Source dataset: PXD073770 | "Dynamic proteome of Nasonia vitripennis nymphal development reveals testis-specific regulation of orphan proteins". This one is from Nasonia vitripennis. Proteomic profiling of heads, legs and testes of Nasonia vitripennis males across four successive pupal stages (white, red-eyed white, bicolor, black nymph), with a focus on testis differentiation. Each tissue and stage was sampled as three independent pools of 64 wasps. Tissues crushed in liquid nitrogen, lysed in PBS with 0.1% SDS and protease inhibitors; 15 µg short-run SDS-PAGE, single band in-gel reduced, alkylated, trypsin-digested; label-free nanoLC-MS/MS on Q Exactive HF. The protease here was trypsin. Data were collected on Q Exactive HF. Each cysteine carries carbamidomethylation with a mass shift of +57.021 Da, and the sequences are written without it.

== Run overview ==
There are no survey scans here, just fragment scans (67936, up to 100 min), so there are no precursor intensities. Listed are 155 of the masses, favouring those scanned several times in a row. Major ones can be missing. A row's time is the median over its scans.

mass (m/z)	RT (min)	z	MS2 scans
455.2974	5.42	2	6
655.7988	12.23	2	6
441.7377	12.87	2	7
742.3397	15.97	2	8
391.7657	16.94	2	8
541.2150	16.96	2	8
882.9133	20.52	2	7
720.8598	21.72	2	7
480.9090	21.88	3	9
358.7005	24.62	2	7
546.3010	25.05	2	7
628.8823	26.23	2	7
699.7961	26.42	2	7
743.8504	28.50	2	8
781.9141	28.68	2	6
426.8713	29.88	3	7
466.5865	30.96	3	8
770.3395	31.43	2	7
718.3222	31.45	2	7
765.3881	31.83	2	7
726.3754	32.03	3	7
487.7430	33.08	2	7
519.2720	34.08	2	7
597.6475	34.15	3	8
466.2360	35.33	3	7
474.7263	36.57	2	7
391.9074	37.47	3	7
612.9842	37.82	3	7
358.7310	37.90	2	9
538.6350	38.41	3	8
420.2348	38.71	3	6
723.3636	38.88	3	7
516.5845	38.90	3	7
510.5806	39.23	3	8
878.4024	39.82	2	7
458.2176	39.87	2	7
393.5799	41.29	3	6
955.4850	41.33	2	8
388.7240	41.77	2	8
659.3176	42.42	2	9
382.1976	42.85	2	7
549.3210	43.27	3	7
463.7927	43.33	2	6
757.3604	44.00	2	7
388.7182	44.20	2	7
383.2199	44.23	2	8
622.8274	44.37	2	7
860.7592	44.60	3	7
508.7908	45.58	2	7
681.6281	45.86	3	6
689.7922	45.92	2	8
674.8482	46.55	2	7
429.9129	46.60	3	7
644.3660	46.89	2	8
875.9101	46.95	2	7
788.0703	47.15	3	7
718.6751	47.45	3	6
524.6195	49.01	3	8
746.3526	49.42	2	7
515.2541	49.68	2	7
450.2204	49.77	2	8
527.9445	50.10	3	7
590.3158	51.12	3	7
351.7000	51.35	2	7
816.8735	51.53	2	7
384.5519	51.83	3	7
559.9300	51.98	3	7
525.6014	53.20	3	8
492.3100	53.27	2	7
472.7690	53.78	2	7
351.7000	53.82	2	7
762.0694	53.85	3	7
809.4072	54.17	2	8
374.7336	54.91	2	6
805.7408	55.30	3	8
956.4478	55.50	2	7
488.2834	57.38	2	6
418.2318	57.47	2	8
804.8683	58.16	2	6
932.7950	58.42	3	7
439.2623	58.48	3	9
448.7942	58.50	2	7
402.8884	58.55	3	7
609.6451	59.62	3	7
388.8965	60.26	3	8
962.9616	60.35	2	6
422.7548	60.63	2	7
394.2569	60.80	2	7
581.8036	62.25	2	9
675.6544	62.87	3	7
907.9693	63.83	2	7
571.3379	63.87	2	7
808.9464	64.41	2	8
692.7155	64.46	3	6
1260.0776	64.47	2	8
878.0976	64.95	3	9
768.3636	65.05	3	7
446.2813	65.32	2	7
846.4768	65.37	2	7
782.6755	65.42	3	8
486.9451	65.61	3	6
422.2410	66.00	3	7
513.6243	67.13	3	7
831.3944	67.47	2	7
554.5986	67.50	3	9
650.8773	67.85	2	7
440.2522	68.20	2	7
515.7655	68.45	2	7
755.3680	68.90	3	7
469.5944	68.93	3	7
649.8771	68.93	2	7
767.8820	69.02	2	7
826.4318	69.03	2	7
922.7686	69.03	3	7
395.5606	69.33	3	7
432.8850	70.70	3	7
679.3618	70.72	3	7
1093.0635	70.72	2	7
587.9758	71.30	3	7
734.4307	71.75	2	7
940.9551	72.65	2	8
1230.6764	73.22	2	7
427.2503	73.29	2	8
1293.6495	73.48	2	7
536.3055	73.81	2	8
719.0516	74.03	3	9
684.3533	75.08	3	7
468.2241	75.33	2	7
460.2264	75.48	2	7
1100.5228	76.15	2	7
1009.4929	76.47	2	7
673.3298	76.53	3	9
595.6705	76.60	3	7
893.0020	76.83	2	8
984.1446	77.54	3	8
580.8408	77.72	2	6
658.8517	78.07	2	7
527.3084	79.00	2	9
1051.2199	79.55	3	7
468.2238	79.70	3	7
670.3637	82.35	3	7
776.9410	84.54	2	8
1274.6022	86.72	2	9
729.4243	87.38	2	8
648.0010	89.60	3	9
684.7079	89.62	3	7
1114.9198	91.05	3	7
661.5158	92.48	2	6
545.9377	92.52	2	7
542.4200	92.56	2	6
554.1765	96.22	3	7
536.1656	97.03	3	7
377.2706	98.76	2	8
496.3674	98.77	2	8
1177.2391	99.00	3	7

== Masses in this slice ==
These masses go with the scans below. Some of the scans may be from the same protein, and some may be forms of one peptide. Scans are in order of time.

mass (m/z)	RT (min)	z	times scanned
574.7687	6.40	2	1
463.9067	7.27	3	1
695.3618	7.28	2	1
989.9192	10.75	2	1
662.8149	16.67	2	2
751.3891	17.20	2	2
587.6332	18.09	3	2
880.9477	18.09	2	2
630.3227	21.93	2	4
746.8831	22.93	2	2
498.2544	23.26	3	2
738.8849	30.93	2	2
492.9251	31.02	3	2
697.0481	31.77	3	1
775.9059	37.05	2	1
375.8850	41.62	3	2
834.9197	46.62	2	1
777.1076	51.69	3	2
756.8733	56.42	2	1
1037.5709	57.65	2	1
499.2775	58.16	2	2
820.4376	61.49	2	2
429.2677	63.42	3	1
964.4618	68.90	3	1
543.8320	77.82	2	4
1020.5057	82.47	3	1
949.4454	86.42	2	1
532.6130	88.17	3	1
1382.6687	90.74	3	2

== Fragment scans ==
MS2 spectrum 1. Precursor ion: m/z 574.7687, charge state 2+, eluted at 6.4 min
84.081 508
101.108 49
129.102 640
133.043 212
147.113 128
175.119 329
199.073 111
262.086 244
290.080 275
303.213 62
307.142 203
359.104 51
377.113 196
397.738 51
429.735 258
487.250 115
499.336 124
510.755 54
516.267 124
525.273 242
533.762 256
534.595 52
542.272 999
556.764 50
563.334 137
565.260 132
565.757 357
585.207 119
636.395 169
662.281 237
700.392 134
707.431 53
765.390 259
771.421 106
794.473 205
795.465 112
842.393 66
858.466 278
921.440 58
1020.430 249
Ranked matches:
- KGEATPEECK, fairly high, 85%
- CESAHLM[+15.9949]KR via the M+1 peak, very low, 5%
From: 60S ribosomal protein L13 (100116342, K7IV97)
Ion assignments for the leading candidate: 147.113 (y1) | 307.142 (y2) | 662.281 (y5) | 1020.430 (y9) | 487.250 (b5) | 842.393 (b8) | 129.102 (y1-H2O) | 101.108 (a1) | 565.757 (precursor-H2O(2+)) | 84.081 (immonium K-NH3) | 133.043 (immonium C(cam))

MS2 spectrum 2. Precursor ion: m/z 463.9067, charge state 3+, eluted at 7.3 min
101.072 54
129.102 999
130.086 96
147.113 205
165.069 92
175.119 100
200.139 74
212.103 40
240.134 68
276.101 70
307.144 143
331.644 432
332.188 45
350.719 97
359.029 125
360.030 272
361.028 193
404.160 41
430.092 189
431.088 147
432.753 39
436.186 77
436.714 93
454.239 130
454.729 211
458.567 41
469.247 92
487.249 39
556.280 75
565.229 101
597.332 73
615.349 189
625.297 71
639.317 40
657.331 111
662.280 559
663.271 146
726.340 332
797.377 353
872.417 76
Against scan 1, the neutral mass is about 241.18 Da heavier. Shared peaks include that scan's y1, y2 and y5.
Ranked matches:
- IKKGEATPEECK, fairly high, 90%
From: 60S ribosomal protein L13 (100116342, K7IV97)
Ion assignments: 147.113 (y1) | 307.144 (y2) | 436.186 (y3) | 565.229 (y4) | 662.280 (y5) | 331.644 (y5(2+)) | 129.102 (y1-H2O) | 130.086 (y1-NH3)
Looks chimeric with: M[+15.9949]QQISQTSHGQK/3 at m/z 463.56, with 276.101 (b2) | 404.160 (b3) | 556.280 (y5) | 657.331 (y6) | 872.417 (y8)

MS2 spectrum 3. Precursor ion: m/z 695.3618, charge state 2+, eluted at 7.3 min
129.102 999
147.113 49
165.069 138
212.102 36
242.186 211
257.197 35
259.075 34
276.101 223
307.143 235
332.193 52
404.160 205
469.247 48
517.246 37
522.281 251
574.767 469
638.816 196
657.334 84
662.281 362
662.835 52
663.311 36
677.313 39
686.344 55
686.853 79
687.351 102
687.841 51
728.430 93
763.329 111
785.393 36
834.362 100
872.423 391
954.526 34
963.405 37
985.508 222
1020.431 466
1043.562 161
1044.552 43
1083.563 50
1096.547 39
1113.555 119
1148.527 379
Same neutral mass as scan 2, in a different charge state and at about the same time. The peaks in common include that scan's y1, y2 and y5.
Ranked matches:
- IKKGEATPEECK, fairly high, 90%
From: 60S ribosomal protein L13 (100116342, K7IV97)
Ion assignments: 147.113 (y1) | 307.143 (y2) | 662.281 (y5) | 763.329 (y6) | 834.362 (y7) | 963.405 (y8) | 1020.431 (y9) | 1148.527 (y10) | 574.767 (y10(2+)) | 638.816 (y11(2+)) | 242.186 (b2) | 728.430 (b7) | 954.526 (b9) | 1083.563 (b10) | 129.102 (y1-H2O) | 686.344 (precursor-H2O(2+)) | 257.197 (int(KK))
Looks chimeric with: M[+15.9949]QQISQTSHGQK/2 at m/z 694.83, with 276.101 (b2) | 332.193 (y3) | 404.160 (b3) | 517.246 (b4) | 657.334 (y6) | 785.393 (y7) | 872.423 (y8) | 985.508 (y9)

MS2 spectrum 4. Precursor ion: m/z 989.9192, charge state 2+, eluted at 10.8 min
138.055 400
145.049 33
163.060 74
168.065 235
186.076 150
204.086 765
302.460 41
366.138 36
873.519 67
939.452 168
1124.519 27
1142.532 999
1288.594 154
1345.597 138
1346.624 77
Ranked matches: no peptide assigned

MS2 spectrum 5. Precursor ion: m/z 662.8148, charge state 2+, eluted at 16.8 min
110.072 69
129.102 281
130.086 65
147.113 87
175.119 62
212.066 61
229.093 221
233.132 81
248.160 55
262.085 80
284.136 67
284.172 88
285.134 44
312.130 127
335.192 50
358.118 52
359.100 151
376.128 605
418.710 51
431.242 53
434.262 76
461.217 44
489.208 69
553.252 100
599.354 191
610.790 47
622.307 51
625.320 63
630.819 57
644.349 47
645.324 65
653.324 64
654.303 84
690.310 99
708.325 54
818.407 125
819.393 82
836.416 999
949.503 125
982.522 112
Ranked matches:
- NNM[+15.9949]IPNGHFHK, high, 99%
From: 60S ribosomal protein L13 (100116342, K7IV97)
Ion assignments: 147.113 (y1) | 284.172 (y2) | 431.242 (y3) | 625.320 (y5) | 836.416 (y7) | 418.710 (y7(2+)) | 949.503 (y8) | 229.093 (b2) | 376.128 (b3) | 489.208 (b4) | 129.102 (y1-H2O) | 130.086 (y1-NH3) | 819.393 (y7-NH3) | 212.066 (b2-NH3) | 312.130 (b3-CH4SO) | 358.118 (b3-H2O) | 359.100 (b3-NH3) | 461.217 (a4) | 630.819 (precursor-CH4SO(2+)) | 654.303 (precursor-NH3(2+)) | 262.085 (int(NM[+15.9949])) | 285.134 (int(HF)) | 553.252 (int(PNGHF)) | 690.310 (int(PNGHFH)) | 110.072 (immonium H)

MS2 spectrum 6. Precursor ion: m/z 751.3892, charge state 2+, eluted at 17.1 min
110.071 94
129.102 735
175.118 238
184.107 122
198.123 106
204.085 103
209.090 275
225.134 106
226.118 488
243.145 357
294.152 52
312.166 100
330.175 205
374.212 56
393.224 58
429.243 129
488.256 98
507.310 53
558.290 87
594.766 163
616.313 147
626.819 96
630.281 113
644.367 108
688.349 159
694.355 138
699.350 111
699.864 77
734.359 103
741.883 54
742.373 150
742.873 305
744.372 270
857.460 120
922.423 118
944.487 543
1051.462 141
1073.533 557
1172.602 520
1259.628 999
Ranked matches:
- NKSVESLQQNAQR, high, 99%
From: 60S ribosomal protein L13 (100116342, K7IV97)
Ion assignments: 175.118 (y1) | 374.212 (y3) | 488.256 (y4) | 616.313 (y5) | 744.372 (y6) | 857.460 (y7) | 944.487 (y8) | 1073.533 (y9) | 1172.602 (y10) | 1259.628 (y11) | 243.145 (b2) | 330.175 (b3) | 429.243 (b4) | 558.290 (b5) | 225.134 (b2-H2O) | 226.118 (b2-NH3) | 312.166 (b3-H2O) | 742.373 (precursor-H2O(2+)) | 742.873 (precursor-NH3(2+))

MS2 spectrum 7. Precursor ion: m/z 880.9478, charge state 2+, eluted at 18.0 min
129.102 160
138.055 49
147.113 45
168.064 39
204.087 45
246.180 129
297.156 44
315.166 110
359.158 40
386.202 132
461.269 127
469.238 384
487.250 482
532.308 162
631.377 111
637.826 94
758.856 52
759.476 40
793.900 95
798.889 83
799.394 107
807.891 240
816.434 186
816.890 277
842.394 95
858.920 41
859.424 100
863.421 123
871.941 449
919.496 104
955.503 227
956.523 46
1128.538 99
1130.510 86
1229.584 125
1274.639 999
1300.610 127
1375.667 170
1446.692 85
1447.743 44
Relative to scan 1, the neutral mass is about 612.36 Da heavier. The peaks in common include that scan's b5, b8 and y1. Moved by the same mass: scan 1's y2 to 919.496 (y8 here), y5 to 1274.639 (y11 here).
Ranked matches:
- KGEATPEECKVASQVK, high, 99%
From: 60S ribosomal protein L13 (100116342, K7IV97)
Ion assignments: 147.113 (y1) | 246.180 (y2) | 461.269 (y4) | 532.308 (y5) | 631.377 (y6) | 759.476 (y7) | 919.496 (y8) | 1274.639 (y11) | 637.826 (y11(2+)) | 1375.667 (y12) | 816.890 (y15(2+)) | 315.166 (b3) | 386.202 (b4) | 487.250 (b5) | 842.394 (b8) | 1130.510 (b10) | 1229.584 (b11) | 1300.610 (b12) | 807.891 (b15(2+)) | 129.102 (y1-H2O) | 297.156 (b3-H2O) | 469.238 (b5-H2O) | 798.889 (b15-H2O(2+)) | 871.941 (precursor-H2O(2+)) | 359.158 (int(GEAT)) | 799.394 (b15-H2O(2+) M+1)

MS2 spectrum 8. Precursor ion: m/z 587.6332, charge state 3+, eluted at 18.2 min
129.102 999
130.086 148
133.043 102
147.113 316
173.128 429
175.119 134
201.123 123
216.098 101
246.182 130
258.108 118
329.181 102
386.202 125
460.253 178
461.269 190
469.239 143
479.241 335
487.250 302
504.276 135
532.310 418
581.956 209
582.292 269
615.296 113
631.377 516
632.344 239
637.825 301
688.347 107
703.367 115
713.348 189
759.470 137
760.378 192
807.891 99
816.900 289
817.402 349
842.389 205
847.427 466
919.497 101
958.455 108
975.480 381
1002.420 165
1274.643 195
Same neutral mass as scan 7, in a different charge state and at about the same time. Recurring here: scan 7's y4, y5, y6, y7, y8, y11, y11(2+) and y15(2+).
Ranked matches:
- KGEATPEECKVASQVK, high, 99%
From: 60S ribosomal protein L13 (100116342, K7IV97)
Ion assignments: 147.113 (y1) | 246.182 (y2) | 461.269 (y4) | 532.310 (y5) | 631.377 (y6) | 759.470 (y7) | 919.497 (y8) | 460.253 (y8(2+)) | 1274.643 (y11) | 637.825 (y11(2+)) | 688.347 (y12(2+)) | 816.900 (y15(2+)) | 386.202 (b4) | 487.250 (b5) | 713.348 (b7) | 842.389 (b8) | 1002.420 (b9) | 615.296 (b11(2+)) | 807.891 (b15(2+)) | 129.102 (y1-H2O) | 130.086 (y1-NH3) | 469.239 (b5-H2O) | 581.956 (precursor-NH3(3+)) | 216.098 (int(SQ)) | 258.108 (int(GEA)) | 133.043 (immonium C(cam)) | 582.292 (precursor-NH3(3+) M+1) | 817.402 (y15(2+) M+1)

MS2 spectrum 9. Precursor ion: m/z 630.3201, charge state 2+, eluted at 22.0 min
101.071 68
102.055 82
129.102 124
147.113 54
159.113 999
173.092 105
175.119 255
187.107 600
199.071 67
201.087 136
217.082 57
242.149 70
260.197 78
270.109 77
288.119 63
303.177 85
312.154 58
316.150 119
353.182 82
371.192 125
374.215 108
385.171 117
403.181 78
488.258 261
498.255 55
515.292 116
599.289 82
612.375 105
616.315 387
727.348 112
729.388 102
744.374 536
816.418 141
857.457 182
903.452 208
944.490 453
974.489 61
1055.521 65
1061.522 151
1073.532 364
Relative to scan 6, the neutral mass is about 242.14 Da lighter. Recurring here: that scan's y1, y3, y4, y5, y6, y7, y8 and y9. Shifted by that mass: scan 6's b4 to 187.107 (b2 here), b5 to 316.150 (b3 here).
Ranked matches:
- SVESLQQNAQR, high, 99%
From: 60S ribosomal protein L13 (100116342, K7IV97)
Ion assignments: 175.119 (y1) | 303.177 (y2) | 374.215 (y3) | 488.258 (y4) | 616.315 (y5) | 744.374 (y6) | 857.457 (y7) | 944.490 (y8) | 1073.532 (y9) | 187.107 (b2) | 316.150 (b3) | 403.181 (b4) | 599.289 (y5-NH3) | 727.348 (y6-NH3) | 1055.521 (y9-H2O) | 385.171 (b4-H2O) | 498.255 (b5-H2O) | 159.113 (a2) | 199.071 (int(ES-H2O)) | 217.082 (int(ES)) | 242.149 (int(LQ)) | 101.071 (immonium Q) | 102.055 (immonium E)
Looks chimeric with: AESASSVDGSPVR/2 at m/z 631.30, with 201.087 (b2) | 288.119 (b3) | 515.292 (y5) | 729.388 (y7) | 816.418 (y8) | 903.452 (y9) | 974.489 (y10) | 1061.522 (y11)

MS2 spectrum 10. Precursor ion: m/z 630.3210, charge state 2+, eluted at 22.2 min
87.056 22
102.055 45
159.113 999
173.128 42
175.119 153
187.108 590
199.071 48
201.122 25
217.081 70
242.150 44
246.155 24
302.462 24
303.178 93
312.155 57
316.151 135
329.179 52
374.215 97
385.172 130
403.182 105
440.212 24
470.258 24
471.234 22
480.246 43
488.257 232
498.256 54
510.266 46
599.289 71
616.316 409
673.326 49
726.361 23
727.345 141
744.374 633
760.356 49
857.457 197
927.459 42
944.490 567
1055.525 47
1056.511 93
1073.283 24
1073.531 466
Same precursor as scan 9 and at about the same time. The peaks in common include scan 9's y2, y3, y4, y5, y6, y7, y8 and y9.
Ranked matches:
- SVESLQQNAQR, high, 99%
From: 60S ribosomal protein L13 (100116342, K7IV97)
Ion assignments: 175.119 (y1) | 303.178 (y2) | 374.215 (y3) | 488.257 (y4) | 616.316 (y5) | 744.374 (y6) | 857.457 (y7) | 944.490 (y8) | 1073.531 (y9) | 187.108 (b2) | 316.151 (b3) | 403.182 (b4) | 471.234 (y4-NH3) | 599.289 (y5-NH3) | 727.345 (y6-NH3) | 927.459 (y8-NH3) | 1055.525 (y9-H2O) | 1056.511 (y9-NH3) | 385.172 (b4-H2O) | 498.256 (b5-H2O) | 159.113 (a2) | 173.128 (int(SL-CO)) | 199.071 (int(ES-H2O)) | 201.122 (int(SL)) | 217.081 (int(ES)) | 242.150 (int(LQ)) | 329.179 (int(SLQ)) | 87.056 (immonium N) | 102.055 (immonium E)

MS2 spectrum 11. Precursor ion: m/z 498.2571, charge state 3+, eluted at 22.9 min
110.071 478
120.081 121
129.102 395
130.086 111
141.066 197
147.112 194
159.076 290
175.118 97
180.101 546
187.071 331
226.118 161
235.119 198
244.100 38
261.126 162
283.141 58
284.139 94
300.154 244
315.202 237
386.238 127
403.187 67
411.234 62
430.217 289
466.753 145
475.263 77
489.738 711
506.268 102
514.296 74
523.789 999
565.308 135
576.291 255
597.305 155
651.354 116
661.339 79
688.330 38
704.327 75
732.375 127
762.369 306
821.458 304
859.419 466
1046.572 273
Ranked matches:
- GEIM[+15.9949]PQGLHQAPAK, high, 99%
From: 60S ribosomal protein L13 (100116342, K7IV97)
Ion assignments: 147.112 (y1) | 315.202 (y3) | 386.238 (y4) | 514.296 (y5) | 651.354 (y6) | 821.458 (y8) | 411.234 (y8(2+)) | 475.263 (y9(2+)) | 1046.572 (y10) | 523.789 (y10(2+)) | 597.305 (y11(2+)) | 187.071 (b2) | 300.154 (b3) | 129.102 (y1-H2O) | 130.086 (y1-NH3) | 466.753 (y9-NH3(2+)) | 565.308 (y11-CH4SO(2+)) | 159.076 (a2) | 226.118 (int(PQ)) | 261.126 (int(IM[+15.9949])) | 283.141 (int(PQG)) | 661.339 (int(PQGLHQ)) | 110.071 (immonium H)

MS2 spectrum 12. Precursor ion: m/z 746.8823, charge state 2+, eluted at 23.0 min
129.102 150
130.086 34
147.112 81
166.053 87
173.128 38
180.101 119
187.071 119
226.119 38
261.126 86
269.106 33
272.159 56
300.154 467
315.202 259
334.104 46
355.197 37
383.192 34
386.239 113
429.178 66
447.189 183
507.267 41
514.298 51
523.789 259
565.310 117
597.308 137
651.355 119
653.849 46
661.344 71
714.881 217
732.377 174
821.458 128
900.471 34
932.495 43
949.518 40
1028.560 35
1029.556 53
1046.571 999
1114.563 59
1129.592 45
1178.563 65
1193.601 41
Same neutral mass as scan 11, at another charge and at about the same time. The peaks in common include scan 11's y3, y4, y5, y6, y8, y10, y10(2+) and y11(2+).
Ranked matches:
- GEIM[+15.9949]PQGLHQAPAK, high, 99%
From: 60S ribosomal protein L13 (100116342, K7IV97)
Ion assignments: 147.112 (y1) | 315.202 (y3) | 386.239 (y4) | 514.298 (y5) | 651.355 (y6) | 821.458 (y8) | 949.518 (y9) | 1046.571 (y10) | 523.789 (y10(2+)) | 1193.601 (y11) | 597.308 (y11(2+)) | 653.849 (y12(2+)) | 187.071 (b2) | 300.154 (b3) | 447.189 (b4) | 1178.563 (b11) | 129.102 (y1-H2O) | 130.086 (y1-NH3) | 932.495 (y9-NH3) | 565.310 (y11-CH4SO(2+)) | 383.192 (b4-CH4SO) | 429.178 (b4-H2O) | 1114.563 (b11-CH4SO) | 272.159 (a3) | 714.881 (precursor-CH4SO(2+)) | 226.119 (int(PQ)) | 261.126 (int(IM[+15.9949])) | 661.344 (int(PQGLHQ))

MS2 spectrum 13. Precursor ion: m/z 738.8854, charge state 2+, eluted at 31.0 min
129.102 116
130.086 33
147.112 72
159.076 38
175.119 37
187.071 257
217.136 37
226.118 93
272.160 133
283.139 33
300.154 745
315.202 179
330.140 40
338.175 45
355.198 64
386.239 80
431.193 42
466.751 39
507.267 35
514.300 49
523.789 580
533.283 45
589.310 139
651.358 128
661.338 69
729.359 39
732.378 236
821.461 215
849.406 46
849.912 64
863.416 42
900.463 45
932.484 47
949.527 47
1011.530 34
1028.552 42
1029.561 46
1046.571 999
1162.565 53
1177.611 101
Compared with scan 11, the neutral mass is about 15.99 Da lighter. The peaks in common include that scan's y1, y3, y4, y5, y6, y8, y10 and y10(2+). Shifted by that mass, divided by the ion's charge: scan 11's y11(2+) to 589.310.
Ranked matches:
- GEIMPQGLHQAPAK, high, 99%
From: 60S ribosomal protein L13 (100116342, K7IV97)
Ion assignments: 147.112 (y1) | 315.202 (y3) | 386.239 (y4) | 514.300 (y5) | 651.358 (y6) | 821.461 (y8) | 949.527 (y9) | 1046.571 (y10) | 523.789 (y10(2+)) | 1177.611 (y11) | 589.310 (y11(2+)) | 187.071 (b2) | 300.154 (b3) | 431.193 (b4) | 1162.565 (b11) | 129.102 (y1-H2O) | 130.086 (y1-NH3) | 932.484 (y9-NH3) | 466.751 (y9-NH3(2+)) | 159.076 (a2) | 272.160 (a3) | 226.118 (int(PQ)) | 283.139 (int(PQG)) | 533.283 (int(PQGLH)) | 661.338 (int(PQGLHQ))

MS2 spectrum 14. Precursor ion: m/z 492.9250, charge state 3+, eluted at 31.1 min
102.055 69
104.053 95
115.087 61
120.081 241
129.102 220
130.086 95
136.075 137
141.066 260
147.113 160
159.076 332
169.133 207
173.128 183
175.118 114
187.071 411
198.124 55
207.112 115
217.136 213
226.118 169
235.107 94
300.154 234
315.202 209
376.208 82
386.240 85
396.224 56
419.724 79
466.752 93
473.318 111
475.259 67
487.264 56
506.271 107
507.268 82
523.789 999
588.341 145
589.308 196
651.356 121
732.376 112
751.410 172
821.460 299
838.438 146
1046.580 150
Same neutral mass as scan 13, in a different charge state and at about the same time. The peaks in common include scan 13's y1, y3, y4, y6, y8, y10, y10(2+) and y11(2+).
Ranked matches:
- GEIMPQGLHQAPAK, high, 99%
From: 60S ribosomal protein L13 (100116342, K7IV97)
Ion assignments: 147.113 (y1) | 315.202 (y3) | 386.240 (y4) | 651.356 (y6) | 821.460 (y8) | 475.259 (y9(2+)) | 1046.580 (y10) | 523.789 (y10(2+)) | 589.308 (y11(2+)) | 187.071 (b2) | 300.154 (b3) | 129.102 (y1-H2O) | 130.086 (y1-NH3) | 466.752 (y9-NH3(2+)) | 159.076 (a2) | 198.124 (int(PQ-CO)) | 226.118 (int(PQ)) | 396.224 (int(PQGL)) | 102.055 (immonium E) | 104.053 (immonium M)

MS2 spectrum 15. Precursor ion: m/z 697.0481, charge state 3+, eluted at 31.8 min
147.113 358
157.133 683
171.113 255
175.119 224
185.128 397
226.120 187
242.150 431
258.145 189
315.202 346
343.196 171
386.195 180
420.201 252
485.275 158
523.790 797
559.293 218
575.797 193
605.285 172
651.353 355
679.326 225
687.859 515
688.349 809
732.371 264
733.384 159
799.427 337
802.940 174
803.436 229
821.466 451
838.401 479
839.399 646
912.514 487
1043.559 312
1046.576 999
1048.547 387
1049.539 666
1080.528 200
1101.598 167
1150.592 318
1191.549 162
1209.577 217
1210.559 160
Relative to scan 13, the neutral mass is about 612.37 Da heavier. Recurring here: that scan's y1, y3, y6, y8, y10 and y10(2+). Moved by the same mass: scan 13's b2 to 799.427 (b8 here), b3 to 912.514 (b9 here), b4 to 1043.559 (b10 here).
Ranked matches:
- VASQVKGEIMPQGLHQAPAK, high, 99%
From: 60S ribosomal protein L13 (100116342, K7IV97)
Ion assignments: 147.113 (y1) | 315.202 (y3) | 651.353 (y6) | 821.466 (y8) | 1046.576 (y10) | 523.790 (y10(2+)) | 802.940 (y15(2+)) | 171.113 (b2) | 258.145 (b3) | 485.275 (b5) | 799.427 (b8) | 912.514 (b9) | 1043.559 (b10) | 803.436 (y15(2+) M+1)

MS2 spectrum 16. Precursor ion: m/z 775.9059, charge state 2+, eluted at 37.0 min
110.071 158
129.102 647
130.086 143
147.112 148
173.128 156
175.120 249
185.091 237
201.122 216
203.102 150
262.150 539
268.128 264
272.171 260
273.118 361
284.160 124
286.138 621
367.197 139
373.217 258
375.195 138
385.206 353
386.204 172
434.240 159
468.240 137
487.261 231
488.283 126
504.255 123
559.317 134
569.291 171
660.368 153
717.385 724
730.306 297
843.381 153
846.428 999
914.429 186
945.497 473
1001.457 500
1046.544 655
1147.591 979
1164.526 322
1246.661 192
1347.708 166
Ranked matches:
- TTTVTTVEGTSVTPR via the M+1 peak, high, 99%
From: Protein kinase domain-containing protein (A0A7M7Q594)
Ion assignments: 175.120 (y1) | 272.171 (y2) | 373.217 (y3) | 559.317 (y5) | 660.368 (y6) | 717.385 (y7) | 846.428 (y8) | 945.497 (y9) | 1046.544 (y10) | 1147.591 (y11) | 1246.661 (y12) | 1347.708 (y13) | 203.102 (b2) | 185.091 (b2-H2O) | 286.138 (b3-H2O) | 385.206 (b4-H2O) | 173.128 (int(TV-CO)) | 201.122 (int(TV))

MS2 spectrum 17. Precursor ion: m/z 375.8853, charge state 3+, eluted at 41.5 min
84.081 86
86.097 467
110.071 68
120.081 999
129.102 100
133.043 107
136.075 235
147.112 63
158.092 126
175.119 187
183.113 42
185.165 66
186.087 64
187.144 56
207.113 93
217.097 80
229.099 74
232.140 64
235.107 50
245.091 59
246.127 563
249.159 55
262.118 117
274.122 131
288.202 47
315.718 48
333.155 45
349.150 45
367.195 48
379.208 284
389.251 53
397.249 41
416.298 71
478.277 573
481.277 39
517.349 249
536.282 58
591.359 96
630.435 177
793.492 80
Ranked matches:
- FNAYITLRK, high, 99%
From: 60S ribosomal protein L13 (100116342, K7IV97)
Ion assignments: 147.112 (y1) | 416.298 (y3) | 517.349 (y4) | 630.435 (y5) | 315.718 (y5(2+)) | 793.492 (y6) | 397.249 (y6(2+)) | 262.118 (b2) | 333.155 (b3) | 129.102 (y1-H2O) | 481.277 (y8-NH3(2+)) | 245.091 (b2-NH3) | 158.092 (int(NA-CO)) | 186.087 (int(NA)) | 207.113 (int(AY-CO)) | 235.107 (int(AY)) | 349.150 (int(NAY)) | 84.081 (immonium K-NH3) | 86.097 (immonium L/I) | 120.081 (immonium F) | 136.075 (immonium Y)

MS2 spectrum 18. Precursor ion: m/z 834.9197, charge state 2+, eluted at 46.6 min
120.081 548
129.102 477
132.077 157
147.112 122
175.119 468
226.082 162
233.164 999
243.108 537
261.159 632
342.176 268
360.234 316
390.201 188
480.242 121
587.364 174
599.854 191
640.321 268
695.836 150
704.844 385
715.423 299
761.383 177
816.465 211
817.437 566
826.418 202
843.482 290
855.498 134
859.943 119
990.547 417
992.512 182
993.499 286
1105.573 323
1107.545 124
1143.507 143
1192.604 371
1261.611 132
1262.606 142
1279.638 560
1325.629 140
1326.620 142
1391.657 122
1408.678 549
Ranked matches:
- FLESSDFQQNIGKR, high, 99%
From: Serine/threonine protein phosphatase 2A regulatory subunit (A0A7M7QXB1)
Ion assignments: 175.119 (y1) | 360.234 (y3) | 587.364 (y5) | 715.423 (y6) | 843.482 (y7) | 990.547 (y8) | 1105.573 (y9) | 1192.604 (y10) | 1279.638 (y11) | 640.321 (y11(2+)) | 1408.678 (y12) | 704.844 (y12(2+)) | 761.383 (y13(2+)) | 261.159 (b2) | 390.201 (b3) | 1262.606 (y11-NH3) | 1391.657 (y12-NH3) | 695.836 (y12-H2O(2+)) | 233.164 (a2) | 243.108 (int(QN)) | 120.081 (immonium F)

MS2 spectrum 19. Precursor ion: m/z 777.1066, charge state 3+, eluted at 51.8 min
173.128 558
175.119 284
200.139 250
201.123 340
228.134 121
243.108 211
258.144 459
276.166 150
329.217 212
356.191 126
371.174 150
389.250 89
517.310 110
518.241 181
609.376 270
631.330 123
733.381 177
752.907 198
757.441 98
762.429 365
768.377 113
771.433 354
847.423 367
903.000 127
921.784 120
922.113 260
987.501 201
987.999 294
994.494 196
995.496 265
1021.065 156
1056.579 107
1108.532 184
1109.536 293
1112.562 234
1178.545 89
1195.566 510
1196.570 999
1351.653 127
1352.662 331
Ranked matches:
- TVAPRPVNLLRPVVHCPTFR, low, 60%
From: 60S ribosomal protein L13 (100116342, K7IV97), if the peptide is right
Ion assignments: 175.119 (y1) | 1112.562 (y9) | 903.000 (y15(2+)) | 201.123 (b2) | 609.376 (b11(2+)) | 1021.065 (y17-NH3(2+)) | 1056.579 (y18-NH3(2+)) | 173.128 (a2) | 771.433 (precursor-NH3(3+))

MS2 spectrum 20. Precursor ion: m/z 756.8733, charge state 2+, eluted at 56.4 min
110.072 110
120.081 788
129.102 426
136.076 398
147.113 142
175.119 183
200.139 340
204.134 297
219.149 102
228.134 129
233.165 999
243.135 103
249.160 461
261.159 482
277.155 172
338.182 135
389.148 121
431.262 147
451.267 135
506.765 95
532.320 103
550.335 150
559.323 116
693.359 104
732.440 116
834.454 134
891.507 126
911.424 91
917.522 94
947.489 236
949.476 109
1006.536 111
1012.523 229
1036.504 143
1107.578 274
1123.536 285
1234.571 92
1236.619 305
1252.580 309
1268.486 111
Against scan 18, this peptide measures about 156.09 Da lighter. Shared peaks include that scan's b2. Shifted by that mass: scan 18's y5 to 431.262 (y4 here), y6 to 559.323 (y5 here), y8 to 834.454 (y7 here), y9 to 949.476 (y8 here), y10 to 1036.504 (y9 here).
Ranked matches:
- FLESSDFQQNIGK, high, 99%
From: Serine/threonine protein phosphatase 2A regulatory subunit (A0A7M7QXB1)
Ion assignments: 147.113 (y1) | 204.134 (y2) | 431.262 (y4) | 559.323 (y5) | 834.454 (y7) | 949.476 (y8) | 1036.504 (y9) | 1123.536 (y10) | 1252.580 (y11) | 261.159 (b2) | 129.102 (y1-H2O) | 1234.571 (y11-H2O) | 233.165 (a2) | 200.139 (int(NI-CO)) | 228.134 (int(NI)) | 243.135 (int(LE)) | 120.081 (immonium F)

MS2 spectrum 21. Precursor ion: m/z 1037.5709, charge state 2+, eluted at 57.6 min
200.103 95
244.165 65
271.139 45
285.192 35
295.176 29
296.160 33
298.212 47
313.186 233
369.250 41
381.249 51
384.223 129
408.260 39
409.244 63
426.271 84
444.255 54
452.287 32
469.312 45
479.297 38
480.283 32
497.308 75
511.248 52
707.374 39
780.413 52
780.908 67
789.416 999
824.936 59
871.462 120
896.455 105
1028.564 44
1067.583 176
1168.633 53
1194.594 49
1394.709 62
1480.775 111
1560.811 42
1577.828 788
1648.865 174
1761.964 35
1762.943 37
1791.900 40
Ranked matches:
- QALIAPPTNTPVPASTAPATR, fairly high, 90%
From: Serine/threonine protein phosphatase 2A regulatory subunit (A0A7M7QXB1)
Ion assignments: 444.255 (y4) | 871.462 (y9) | 1067.583 (y11) | 1168.633 (y12) | 1480.775 (y15) | 1577.828 (y16) | 789.416 (y16(2+)) | 1648.865 (y17) | 824.936 (y17(2+)) | 1761.964 (y18) | 200.103 (b2) | 313.186 (b3) | 426.271 (b4) | 497.308 (b5) | 1560.811 (y16-NH3) | 780.413 (y16-H2O(2+)) | 780.908 (y16-NH3(2+)) | 295.176 (b3-H2O) | 296.160 (b3-NH3) | 408.260 (b4-H2O) | 409.244 (b4-NH3) | 479.297 (b5-H2O) | 480.283 (b5-NH3) | 285.192 (a3) | 469.312 (a5) | 1028.564 (precursor-H2O(2+)) | 298.212 (int(ALI)) | 369.250 (int(ALIA)) | 511.248 (int(PPTNT))

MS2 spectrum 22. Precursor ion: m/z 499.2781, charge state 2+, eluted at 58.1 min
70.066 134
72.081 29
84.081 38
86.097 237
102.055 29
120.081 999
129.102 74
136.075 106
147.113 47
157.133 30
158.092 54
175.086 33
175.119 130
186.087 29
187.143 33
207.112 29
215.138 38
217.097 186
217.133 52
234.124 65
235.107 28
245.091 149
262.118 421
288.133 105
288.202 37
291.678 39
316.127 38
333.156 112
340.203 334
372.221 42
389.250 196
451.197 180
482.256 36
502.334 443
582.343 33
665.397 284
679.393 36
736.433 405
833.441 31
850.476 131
Against scan 17, the neutral mass is about 128.09 Da lighter. Recurring here: that scan's b2 and b3. Moved by the same mass: that scan's y3 to 288.202 (y2 here), y4 to 389.250 (y3 here), y5 to 502.334 (y4 here), y6 to 665.397 (y5 here).
Ranked matches:
- FNAYITLR, high, 99%
From: 60S ribosomal protein L13 (100116342, K7IV97)
Ion assignments: 175.119 (y1) | 288.202 (y2) | 389.250 (y3) | 502.334 (y4) | 665.397 (y5) | 736.433 (y6) | 850.476 (y7) | 262.118 (b2) | 333.156 (b3) | 158.092 (y1-NH3) | 372.221 (y3-NH3) | 245.091 (b2-NH3) | 316.127 (b3-NH3) | 234.124 (a2) | 186.087 (int(NA)) | 187.143 (int(IT-CO)) | 207.112 (int(AY-CO)) | 215.138 (int(IT)) | 235.107 (int(AY)) | 86.097 (immonium L/I) | 120.081 (immonium F) | 136.075 (immonium Y)

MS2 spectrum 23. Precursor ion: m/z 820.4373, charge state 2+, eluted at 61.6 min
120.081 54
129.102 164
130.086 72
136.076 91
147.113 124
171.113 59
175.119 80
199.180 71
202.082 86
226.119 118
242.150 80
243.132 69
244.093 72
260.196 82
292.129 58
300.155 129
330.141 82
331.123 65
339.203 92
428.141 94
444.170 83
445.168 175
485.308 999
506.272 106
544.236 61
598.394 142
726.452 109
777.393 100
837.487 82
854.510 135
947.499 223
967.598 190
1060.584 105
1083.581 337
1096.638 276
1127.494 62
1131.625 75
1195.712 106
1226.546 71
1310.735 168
Ranked matches:
- NSQDVELQQLPQLK, high, 99%
From: Serine/threonine protein phosphatase 2A regulatory subunit (A0A7M7QXB1)
Ion assignments: 147.113 (y1) | 260.196 (y2) | 485.308 (y4) | 598.394 (y5) | 726.452 (y6) | 854.510 (y7) | 967.598 (y8) | 1096.638 (y9) | 1195.712 (y10) | 1310.735 (y11) | 202.082 (b2) | 330.141 (b3) | 445.168 (b4) | 544.236 (b5) | 129.102 (y1-H2O) | 130.086 (y1-NH3) | 837.487 (y7-NH3) | 428.141 (b4-NH3) | 226.119 (int(PQ)) | 242.150 (int(LQ)) | 243.132 (int(EL)) | 244.093 (int(QD)) | 331.123 (int(SQD)) | 339.203 (int(QLP))

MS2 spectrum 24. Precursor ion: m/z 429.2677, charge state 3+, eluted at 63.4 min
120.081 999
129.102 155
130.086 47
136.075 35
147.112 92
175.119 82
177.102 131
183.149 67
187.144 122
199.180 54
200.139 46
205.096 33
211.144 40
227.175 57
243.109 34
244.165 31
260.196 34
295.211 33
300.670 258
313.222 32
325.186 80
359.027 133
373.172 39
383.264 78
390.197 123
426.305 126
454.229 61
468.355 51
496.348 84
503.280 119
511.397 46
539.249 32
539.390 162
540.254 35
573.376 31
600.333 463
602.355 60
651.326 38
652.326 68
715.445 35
Ranked matches:
- AKLILFPLNEK, high, 99%
From: 60S ribosomal protein L13 (100116342, K7IV97)
Ion assignments: 147.112 (y1) | 390.197 (y3) | 503.280 (y4) | 600.333 (y5) | 300.670 (y5(2+)) | 200.139 (b2) | 313.222 (b3) | 426.305 (b4) | 539.390 (b5) | 129.102 (y1-H2O) | 130.086 (y1-NH3) | 373.172 (y3-NH3) | 295.211 (b3-H2O) | 511.397 (a5) | 183.149 (int(PL-CO)) | 199.180 (int(LI-CO)) | 211.144 (int(PL)) | 227.175 (int(LI)) | 325.186 (int(PLN)) | 454.229 (int(PLNE)) | 468.355 (int(KLIL)) | 120.081 (immonium F)

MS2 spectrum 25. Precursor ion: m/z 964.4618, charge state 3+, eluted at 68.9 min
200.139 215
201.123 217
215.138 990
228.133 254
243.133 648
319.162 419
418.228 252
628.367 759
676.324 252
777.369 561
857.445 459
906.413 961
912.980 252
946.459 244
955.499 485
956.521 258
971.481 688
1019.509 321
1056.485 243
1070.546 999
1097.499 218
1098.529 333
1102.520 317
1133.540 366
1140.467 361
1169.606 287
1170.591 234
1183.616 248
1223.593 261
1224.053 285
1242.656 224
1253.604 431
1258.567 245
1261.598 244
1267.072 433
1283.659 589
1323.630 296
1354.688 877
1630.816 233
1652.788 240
Ranked matches:
- EIISNEGNEIHYEVQNIETSGEIDR via the M+3 peak, fairly high, 85%
From: Rab GTPase-activating protein 1 (A0A7M7M1L7)
Ion assignments: 676.324 (y6) | 777.369 (y7) | 906.413 (y8) | 1019.509 (y9) | 1133.540 (y10) | 1261.598 (y11) | 1652.788 (y14) | 1267.072 (y22(2+)) | 1323.630 (y23(2+)) | 243.133 (b2) | 1056.485 (b18(2+)) | 1258.567 (y22-NH3(2+)) | 215.138 (a2)

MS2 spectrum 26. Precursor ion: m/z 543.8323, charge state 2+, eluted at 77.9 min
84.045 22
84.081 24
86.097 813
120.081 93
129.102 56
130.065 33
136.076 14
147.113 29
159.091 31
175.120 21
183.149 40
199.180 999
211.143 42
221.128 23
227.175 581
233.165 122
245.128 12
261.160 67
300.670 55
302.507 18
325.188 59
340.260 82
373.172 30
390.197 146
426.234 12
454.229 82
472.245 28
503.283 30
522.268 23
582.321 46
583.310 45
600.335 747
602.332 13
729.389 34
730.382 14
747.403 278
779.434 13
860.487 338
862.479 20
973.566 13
Against scan 24, the neutral mass is about 199.13 Da lighter. The peaks in common include that scan's y1, y3, y4, y5 and y5(2+). Moved by the same mass: that scan's b4 to 227.175 (b2 here), b5 to 340.260 (b3 here).
Ranked matches:
- LILFPLNEK, high, 99%
From: 60S ribosomal protein L13 (100116342, K7IV97)
Ion assignments: 147.113 (y1) | 390.197 (y3) | 503.283 (y4) | 600.335 (y5) | 300.670 (y5(2+)) | 747.403 (y6) | 860.487 (y7) | 973.566 (y8) | 227.175 (b2) | 340.260 (b3) | 129.102 (y1-H2O) | 373.172 (y3-NH3) | 582.321 (y5-H2O) | 583.310 (y5-NH3) | 729.389 (y6-H2O) | 730.382 (y6-NH3) | 199.180 (a2) | 183.149 (int(PL-CO)) | 211.143 (int(PL)) | 233.165 (int(LF-CO)) | 245.128 (int(FP)) | 261.160 (int(LF)) | 325.188 (int(PLN)) | 454.229 (int(PLNE)) | 84.045 (immonium E-H2O) | 84.081 (immonium K-NH3) | 86.097 (immonium L/I) | 120.081 (immonium F)

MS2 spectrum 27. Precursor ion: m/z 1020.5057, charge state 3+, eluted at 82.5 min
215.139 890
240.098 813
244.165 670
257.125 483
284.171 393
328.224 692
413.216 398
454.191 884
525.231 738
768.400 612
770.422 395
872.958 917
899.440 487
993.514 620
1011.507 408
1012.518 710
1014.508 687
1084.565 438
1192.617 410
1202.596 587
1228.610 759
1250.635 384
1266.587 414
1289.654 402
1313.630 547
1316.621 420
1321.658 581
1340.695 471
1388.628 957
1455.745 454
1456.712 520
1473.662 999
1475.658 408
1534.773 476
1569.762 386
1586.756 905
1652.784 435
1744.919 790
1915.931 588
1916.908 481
Ranked matches: no confident match

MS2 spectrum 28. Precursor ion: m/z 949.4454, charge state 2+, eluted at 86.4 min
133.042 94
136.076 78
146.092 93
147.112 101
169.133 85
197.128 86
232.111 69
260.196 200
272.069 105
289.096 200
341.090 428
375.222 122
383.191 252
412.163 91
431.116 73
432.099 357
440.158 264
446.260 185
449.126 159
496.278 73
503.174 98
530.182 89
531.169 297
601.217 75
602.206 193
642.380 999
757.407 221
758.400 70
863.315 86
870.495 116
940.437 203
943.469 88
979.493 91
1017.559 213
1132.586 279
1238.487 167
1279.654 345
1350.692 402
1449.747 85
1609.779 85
Ranked matches:
- QCCVAFDFLDPVADLK, high, 99%
From: Serine/threonine protein phosphatase 2A regulatory subunit (A0A7M7QXB1)
Ion assignments: 147.112 (y1) | 260.196 (y2) | 375.222 (y3) | 446.260 (y4) | 642.380 (y6) | 757.407 (y7) | 870.495 (y8) | 1017.559 (y9) | 1132.586 (y10) | 1279.654 (y11) | 1350.692 (y12) | 1449.747 (y13) | 1609.779 (y14) | 289.096 (b2) | 449.126 (b3) | 272.069 (b2-NH3) | 431.116 (b3-H2O) | 432.099 (b3-NH3) | 530.182 (b4-H2O) | 531.169 (b4-NH3) | 601.217 (b5-H2O) | 602.206 (b5-NH3) | 863.315 (b7-H2O) | 1238.487 (b10-H2O) | 940.437 (precursor-H2O(2+)) | 169.133 (int(PV-CO)) | 197.128 (int(PV)) | 383.191 (int(DPVA)) | 496.278 (int(PVADL)) | 133.042 (immonium C(cam))

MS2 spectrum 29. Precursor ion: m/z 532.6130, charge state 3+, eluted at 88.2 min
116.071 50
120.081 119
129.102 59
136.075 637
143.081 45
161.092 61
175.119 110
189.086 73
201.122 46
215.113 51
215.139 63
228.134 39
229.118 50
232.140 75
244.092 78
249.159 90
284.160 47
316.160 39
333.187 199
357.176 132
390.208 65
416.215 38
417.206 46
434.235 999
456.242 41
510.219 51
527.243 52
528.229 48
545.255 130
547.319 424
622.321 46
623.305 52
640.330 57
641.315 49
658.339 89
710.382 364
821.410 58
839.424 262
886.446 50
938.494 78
Ranked matches:
- STLNELVEYITTGR, high, 99%
From: Serine/threonine protein phosphatase 2A regulatory subunit (A0A7M7QXB1)
Ion assignments: 175.119 (y1) | 232.140 (y2) | 333.187 (y3) | 434.235 (y4) | 547.319 (y5) | 710.382 (y6) | 839.424 (y7) | 938.494 (y8) | 189.086 (b2) | 416.215 (b4) | 545.255 (b5) | 658.339 (b6) | 886.446 (b8) | 215.113 (y2-NH3) | 316.160 (y3-NH3) | 417.206 (y4-NH3) | 821.410 (y7-H2O) | 284.160 (b3-H2O) | 527.243 (b5-H2O) | 528.229 (b5-NH3) | 640.330 (b6-H2O) | 641.315 (b6-NH3) | 161.092 (a2) | 201.122 (int(VE-CO)) | 215.139 (int(TL)) | 228.134 (int(LN)) | 229.118 (int(VE)) | 244.092 (int(NE)) | 357.176 (int(LNE)) | 456.242 (int(NELV)) | 136.075 (immonium Y)

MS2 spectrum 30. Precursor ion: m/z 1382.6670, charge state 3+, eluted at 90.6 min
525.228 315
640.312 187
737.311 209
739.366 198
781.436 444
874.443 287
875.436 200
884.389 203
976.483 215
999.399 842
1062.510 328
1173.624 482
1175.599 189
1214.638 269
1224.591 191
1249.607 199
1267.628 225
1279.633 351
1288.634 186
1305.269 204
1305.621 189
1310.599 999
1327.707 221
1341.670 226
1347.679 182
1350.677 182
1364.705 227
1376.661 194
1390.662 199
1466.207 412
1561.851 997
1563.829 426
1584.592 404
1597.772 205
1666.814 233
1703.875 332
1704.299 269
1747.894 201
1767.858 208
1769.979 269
Ranked matches:
- TLPPSENPDFDPEEDDPTLEASWPHLQLVYEFFLR via the M+2 peak, low, 60%
From: Serine/threonine protein phosphatase 2A regulatory subunit (A0A7M7QXB1), if the peptide is right
Ion assignments: 874.443 (y6) | 1214.638 (y9) | 1561.851 (y12) | 781.436 (y12(2+)) | 1173.624 (y19(2+)) | 1288.634 (y21(2+)) | 1466.207 (y24(2+)) | 739.366 (b7) | 1310.599 (b12) | 1279.633 (y21-H2O(2+)) | 525.228 (int(PPSEN))

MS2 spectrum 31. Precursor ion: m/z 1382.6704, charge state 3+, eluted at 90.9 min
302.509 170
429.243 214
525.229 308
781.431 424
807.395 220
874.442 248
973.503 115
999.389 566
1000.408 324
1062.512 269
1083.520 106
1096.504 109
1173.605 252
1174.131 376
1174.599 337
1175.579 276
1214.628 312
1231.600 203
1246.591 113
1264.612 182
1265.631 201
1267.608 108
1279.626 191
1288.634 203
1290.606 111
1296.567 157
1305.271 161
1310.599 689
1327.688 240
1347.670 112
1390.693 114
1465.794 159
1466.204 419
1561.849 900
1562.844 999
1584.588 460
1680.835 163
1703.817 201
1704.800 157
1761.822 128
Ranked matches:
- TLPPSENPDFDPEEDDPTLEASWPHLQLVYEFFLR via the M+2 peak, low, 55%
From: Serine/threonine protein phosphatase 2A regulatory subunit (A0A7M7QXB1), if the peptide is right
Ion assignments: 874.442 (y6) | 973.503 (y7) | 1214.628 (y9) | 1561.849 (y12) | 781.431 (y12(2+)) | 1173.605 (y19(2+)) | 1288.634 (y21(2+)) | 1466.204 (y24(2+)) | 1310.599 (b12) | 1279.626 (y21-H2O(2+)) | 525.229 (int(PPSEN)) | 1562.844 (y12 M+1)

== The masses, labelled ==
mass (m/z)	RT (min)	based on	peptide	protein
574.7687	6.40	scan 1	KGEATPEECK	60S ribosomal protein L13 (K7IV97)
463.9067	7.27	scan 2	IKKGEATPEECK	60S ribosomal protein L13 (K7IV97)
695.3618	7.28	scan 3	IKKGEATPEECK	60S ribosomal protein L13 (K7IV97)
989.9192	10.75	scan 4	unassigned	-
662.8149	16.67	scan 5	NNM[+15.9949]IPNGHFHK	60S ribosomal protein L13 (K7IV97)
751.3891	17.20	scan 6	NKSVESLQQNAQR	60S ribosomal protein L13 (K7IV97)
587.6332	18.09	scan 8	KGEATPEECKVASQVK	60S ribosomal protein L13 (K7IV97)
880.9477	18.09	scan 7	KGEATPEECKVASQVK	60S ribosomal protein L13 (K7IV97)
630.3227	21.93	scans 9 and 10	SVESLQQNAQR	60S ribosomal protein L13 (K7IV97)
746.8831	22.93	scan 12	GEIM[+15.9949]PQGLHQAPAK	60S ribosomal protein L13 (K7IV97)
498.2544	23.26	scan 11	GEIM[+15.9949]PQGLHQAPAK	60S ribosomal protein L13 (K7IV97)
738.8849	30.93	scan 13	GEIMPQGLHQAPAK	60S ribosomal protein L13 (K7IV97)
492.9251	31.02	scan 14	GEIMPQGLHQAPAK	60S ribosomal protein L13 (K7IV97)
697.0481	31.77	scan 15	VASQVKGEIMPQGLHQAPAK	60S ribosomal protein L13 (K7IV97)
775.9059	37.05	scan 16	TTTVTTVEGTSVTPR via the M+1 peak	Protein kinase domain-containing protein (A0A7M7Q594)
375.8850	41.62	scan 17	FNAYITLRK	60S ribosomal protein L13 (K7IV97)
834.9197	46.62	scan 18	FLESSDFQQNIGKR	Serine/threonine protein phosphatase 2A regulatory subunit (A0A7M7QXB1)
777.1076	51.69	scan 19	TVAPRPVNLLRPVVHCPTFR (uncertain)	60S ribosomal protein L13 (K7IV97), if the peptide is right
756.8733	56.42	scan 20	FLESSDFQQNIGK	Serine/threonine protein phosphatase 2A regulatory subunit (A0A7M7QXB1)
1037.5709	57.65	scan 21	QALIAPPTNTPVPASTAPATR	Serine/threonine protein phosphatase 2A regulatory subunit (A0A7M7QXB1)
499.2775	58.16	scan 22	FNAYITLR	60S ribosomal protein L13 (K7IV97)
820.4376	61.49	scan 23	NSQDVELQQLPQLK	Serine/threonine protein phosphatase 2A regulatory subunit (A0A7M7QXB1)
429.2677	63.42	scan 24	AKLILFPLNEK	60S ribosomal protein L13 (K7IV97)
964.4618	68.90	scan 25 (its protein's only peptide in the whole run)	EIISNEGNEIHYEVQNIETSGEIDR via the M+3 peak	Rab GTPase-activating protein 1 (A0A7M7M1L7) (rests on one peptide)
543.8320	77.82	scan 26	LILFPLNEK	60S ribosomal protein L13 (K7IV97)
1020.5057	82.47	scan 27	unassigned	-
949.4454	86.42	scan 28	QCCVAFDFLDPVADLK	Serine/threonine protein phosphatase 2A regulatory subunit (A0A7M7QXB1)
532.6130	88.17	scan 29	STLNELVEYITTGR	Serine/threonine protein phosphatase 2A regulatory subunit (A0A7M7QXB1)
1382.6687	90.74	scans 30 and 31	TLPPSENPDFDPEEDDPTLEASWPHLQLVYEFFLR via the M+2 peak (uncertain)	Serine/threonine protein phosphatase 2A regulatory subunit (A0A7M7QXB1), if the peptide is right

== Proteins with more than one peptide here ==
- Scans 1, 2, 3, 5, 6, 7, 8, 9, 10, 11, 12, 13, 14, 15, 17, 22, 24 and 26: 12 peptides of 60S ribosomal protein L13 (100116342, K7IV97). These scans cover residues 5-15, 102-114, 120-130, 132-163 and 176-184 of its 220 residues. Scan 19 may belong here too.
- Scans 18, 20, 21, 23, 28 and 29: 6 peptides of Serine/threonine protein phosphatase 2A regulatory subunit (A0A7M7QXB1). These scans cover residues 33-46, 63-78, 85-98, 155-168 and 453-473 of its 476 residues. Scans 30 and 31 may belong here too.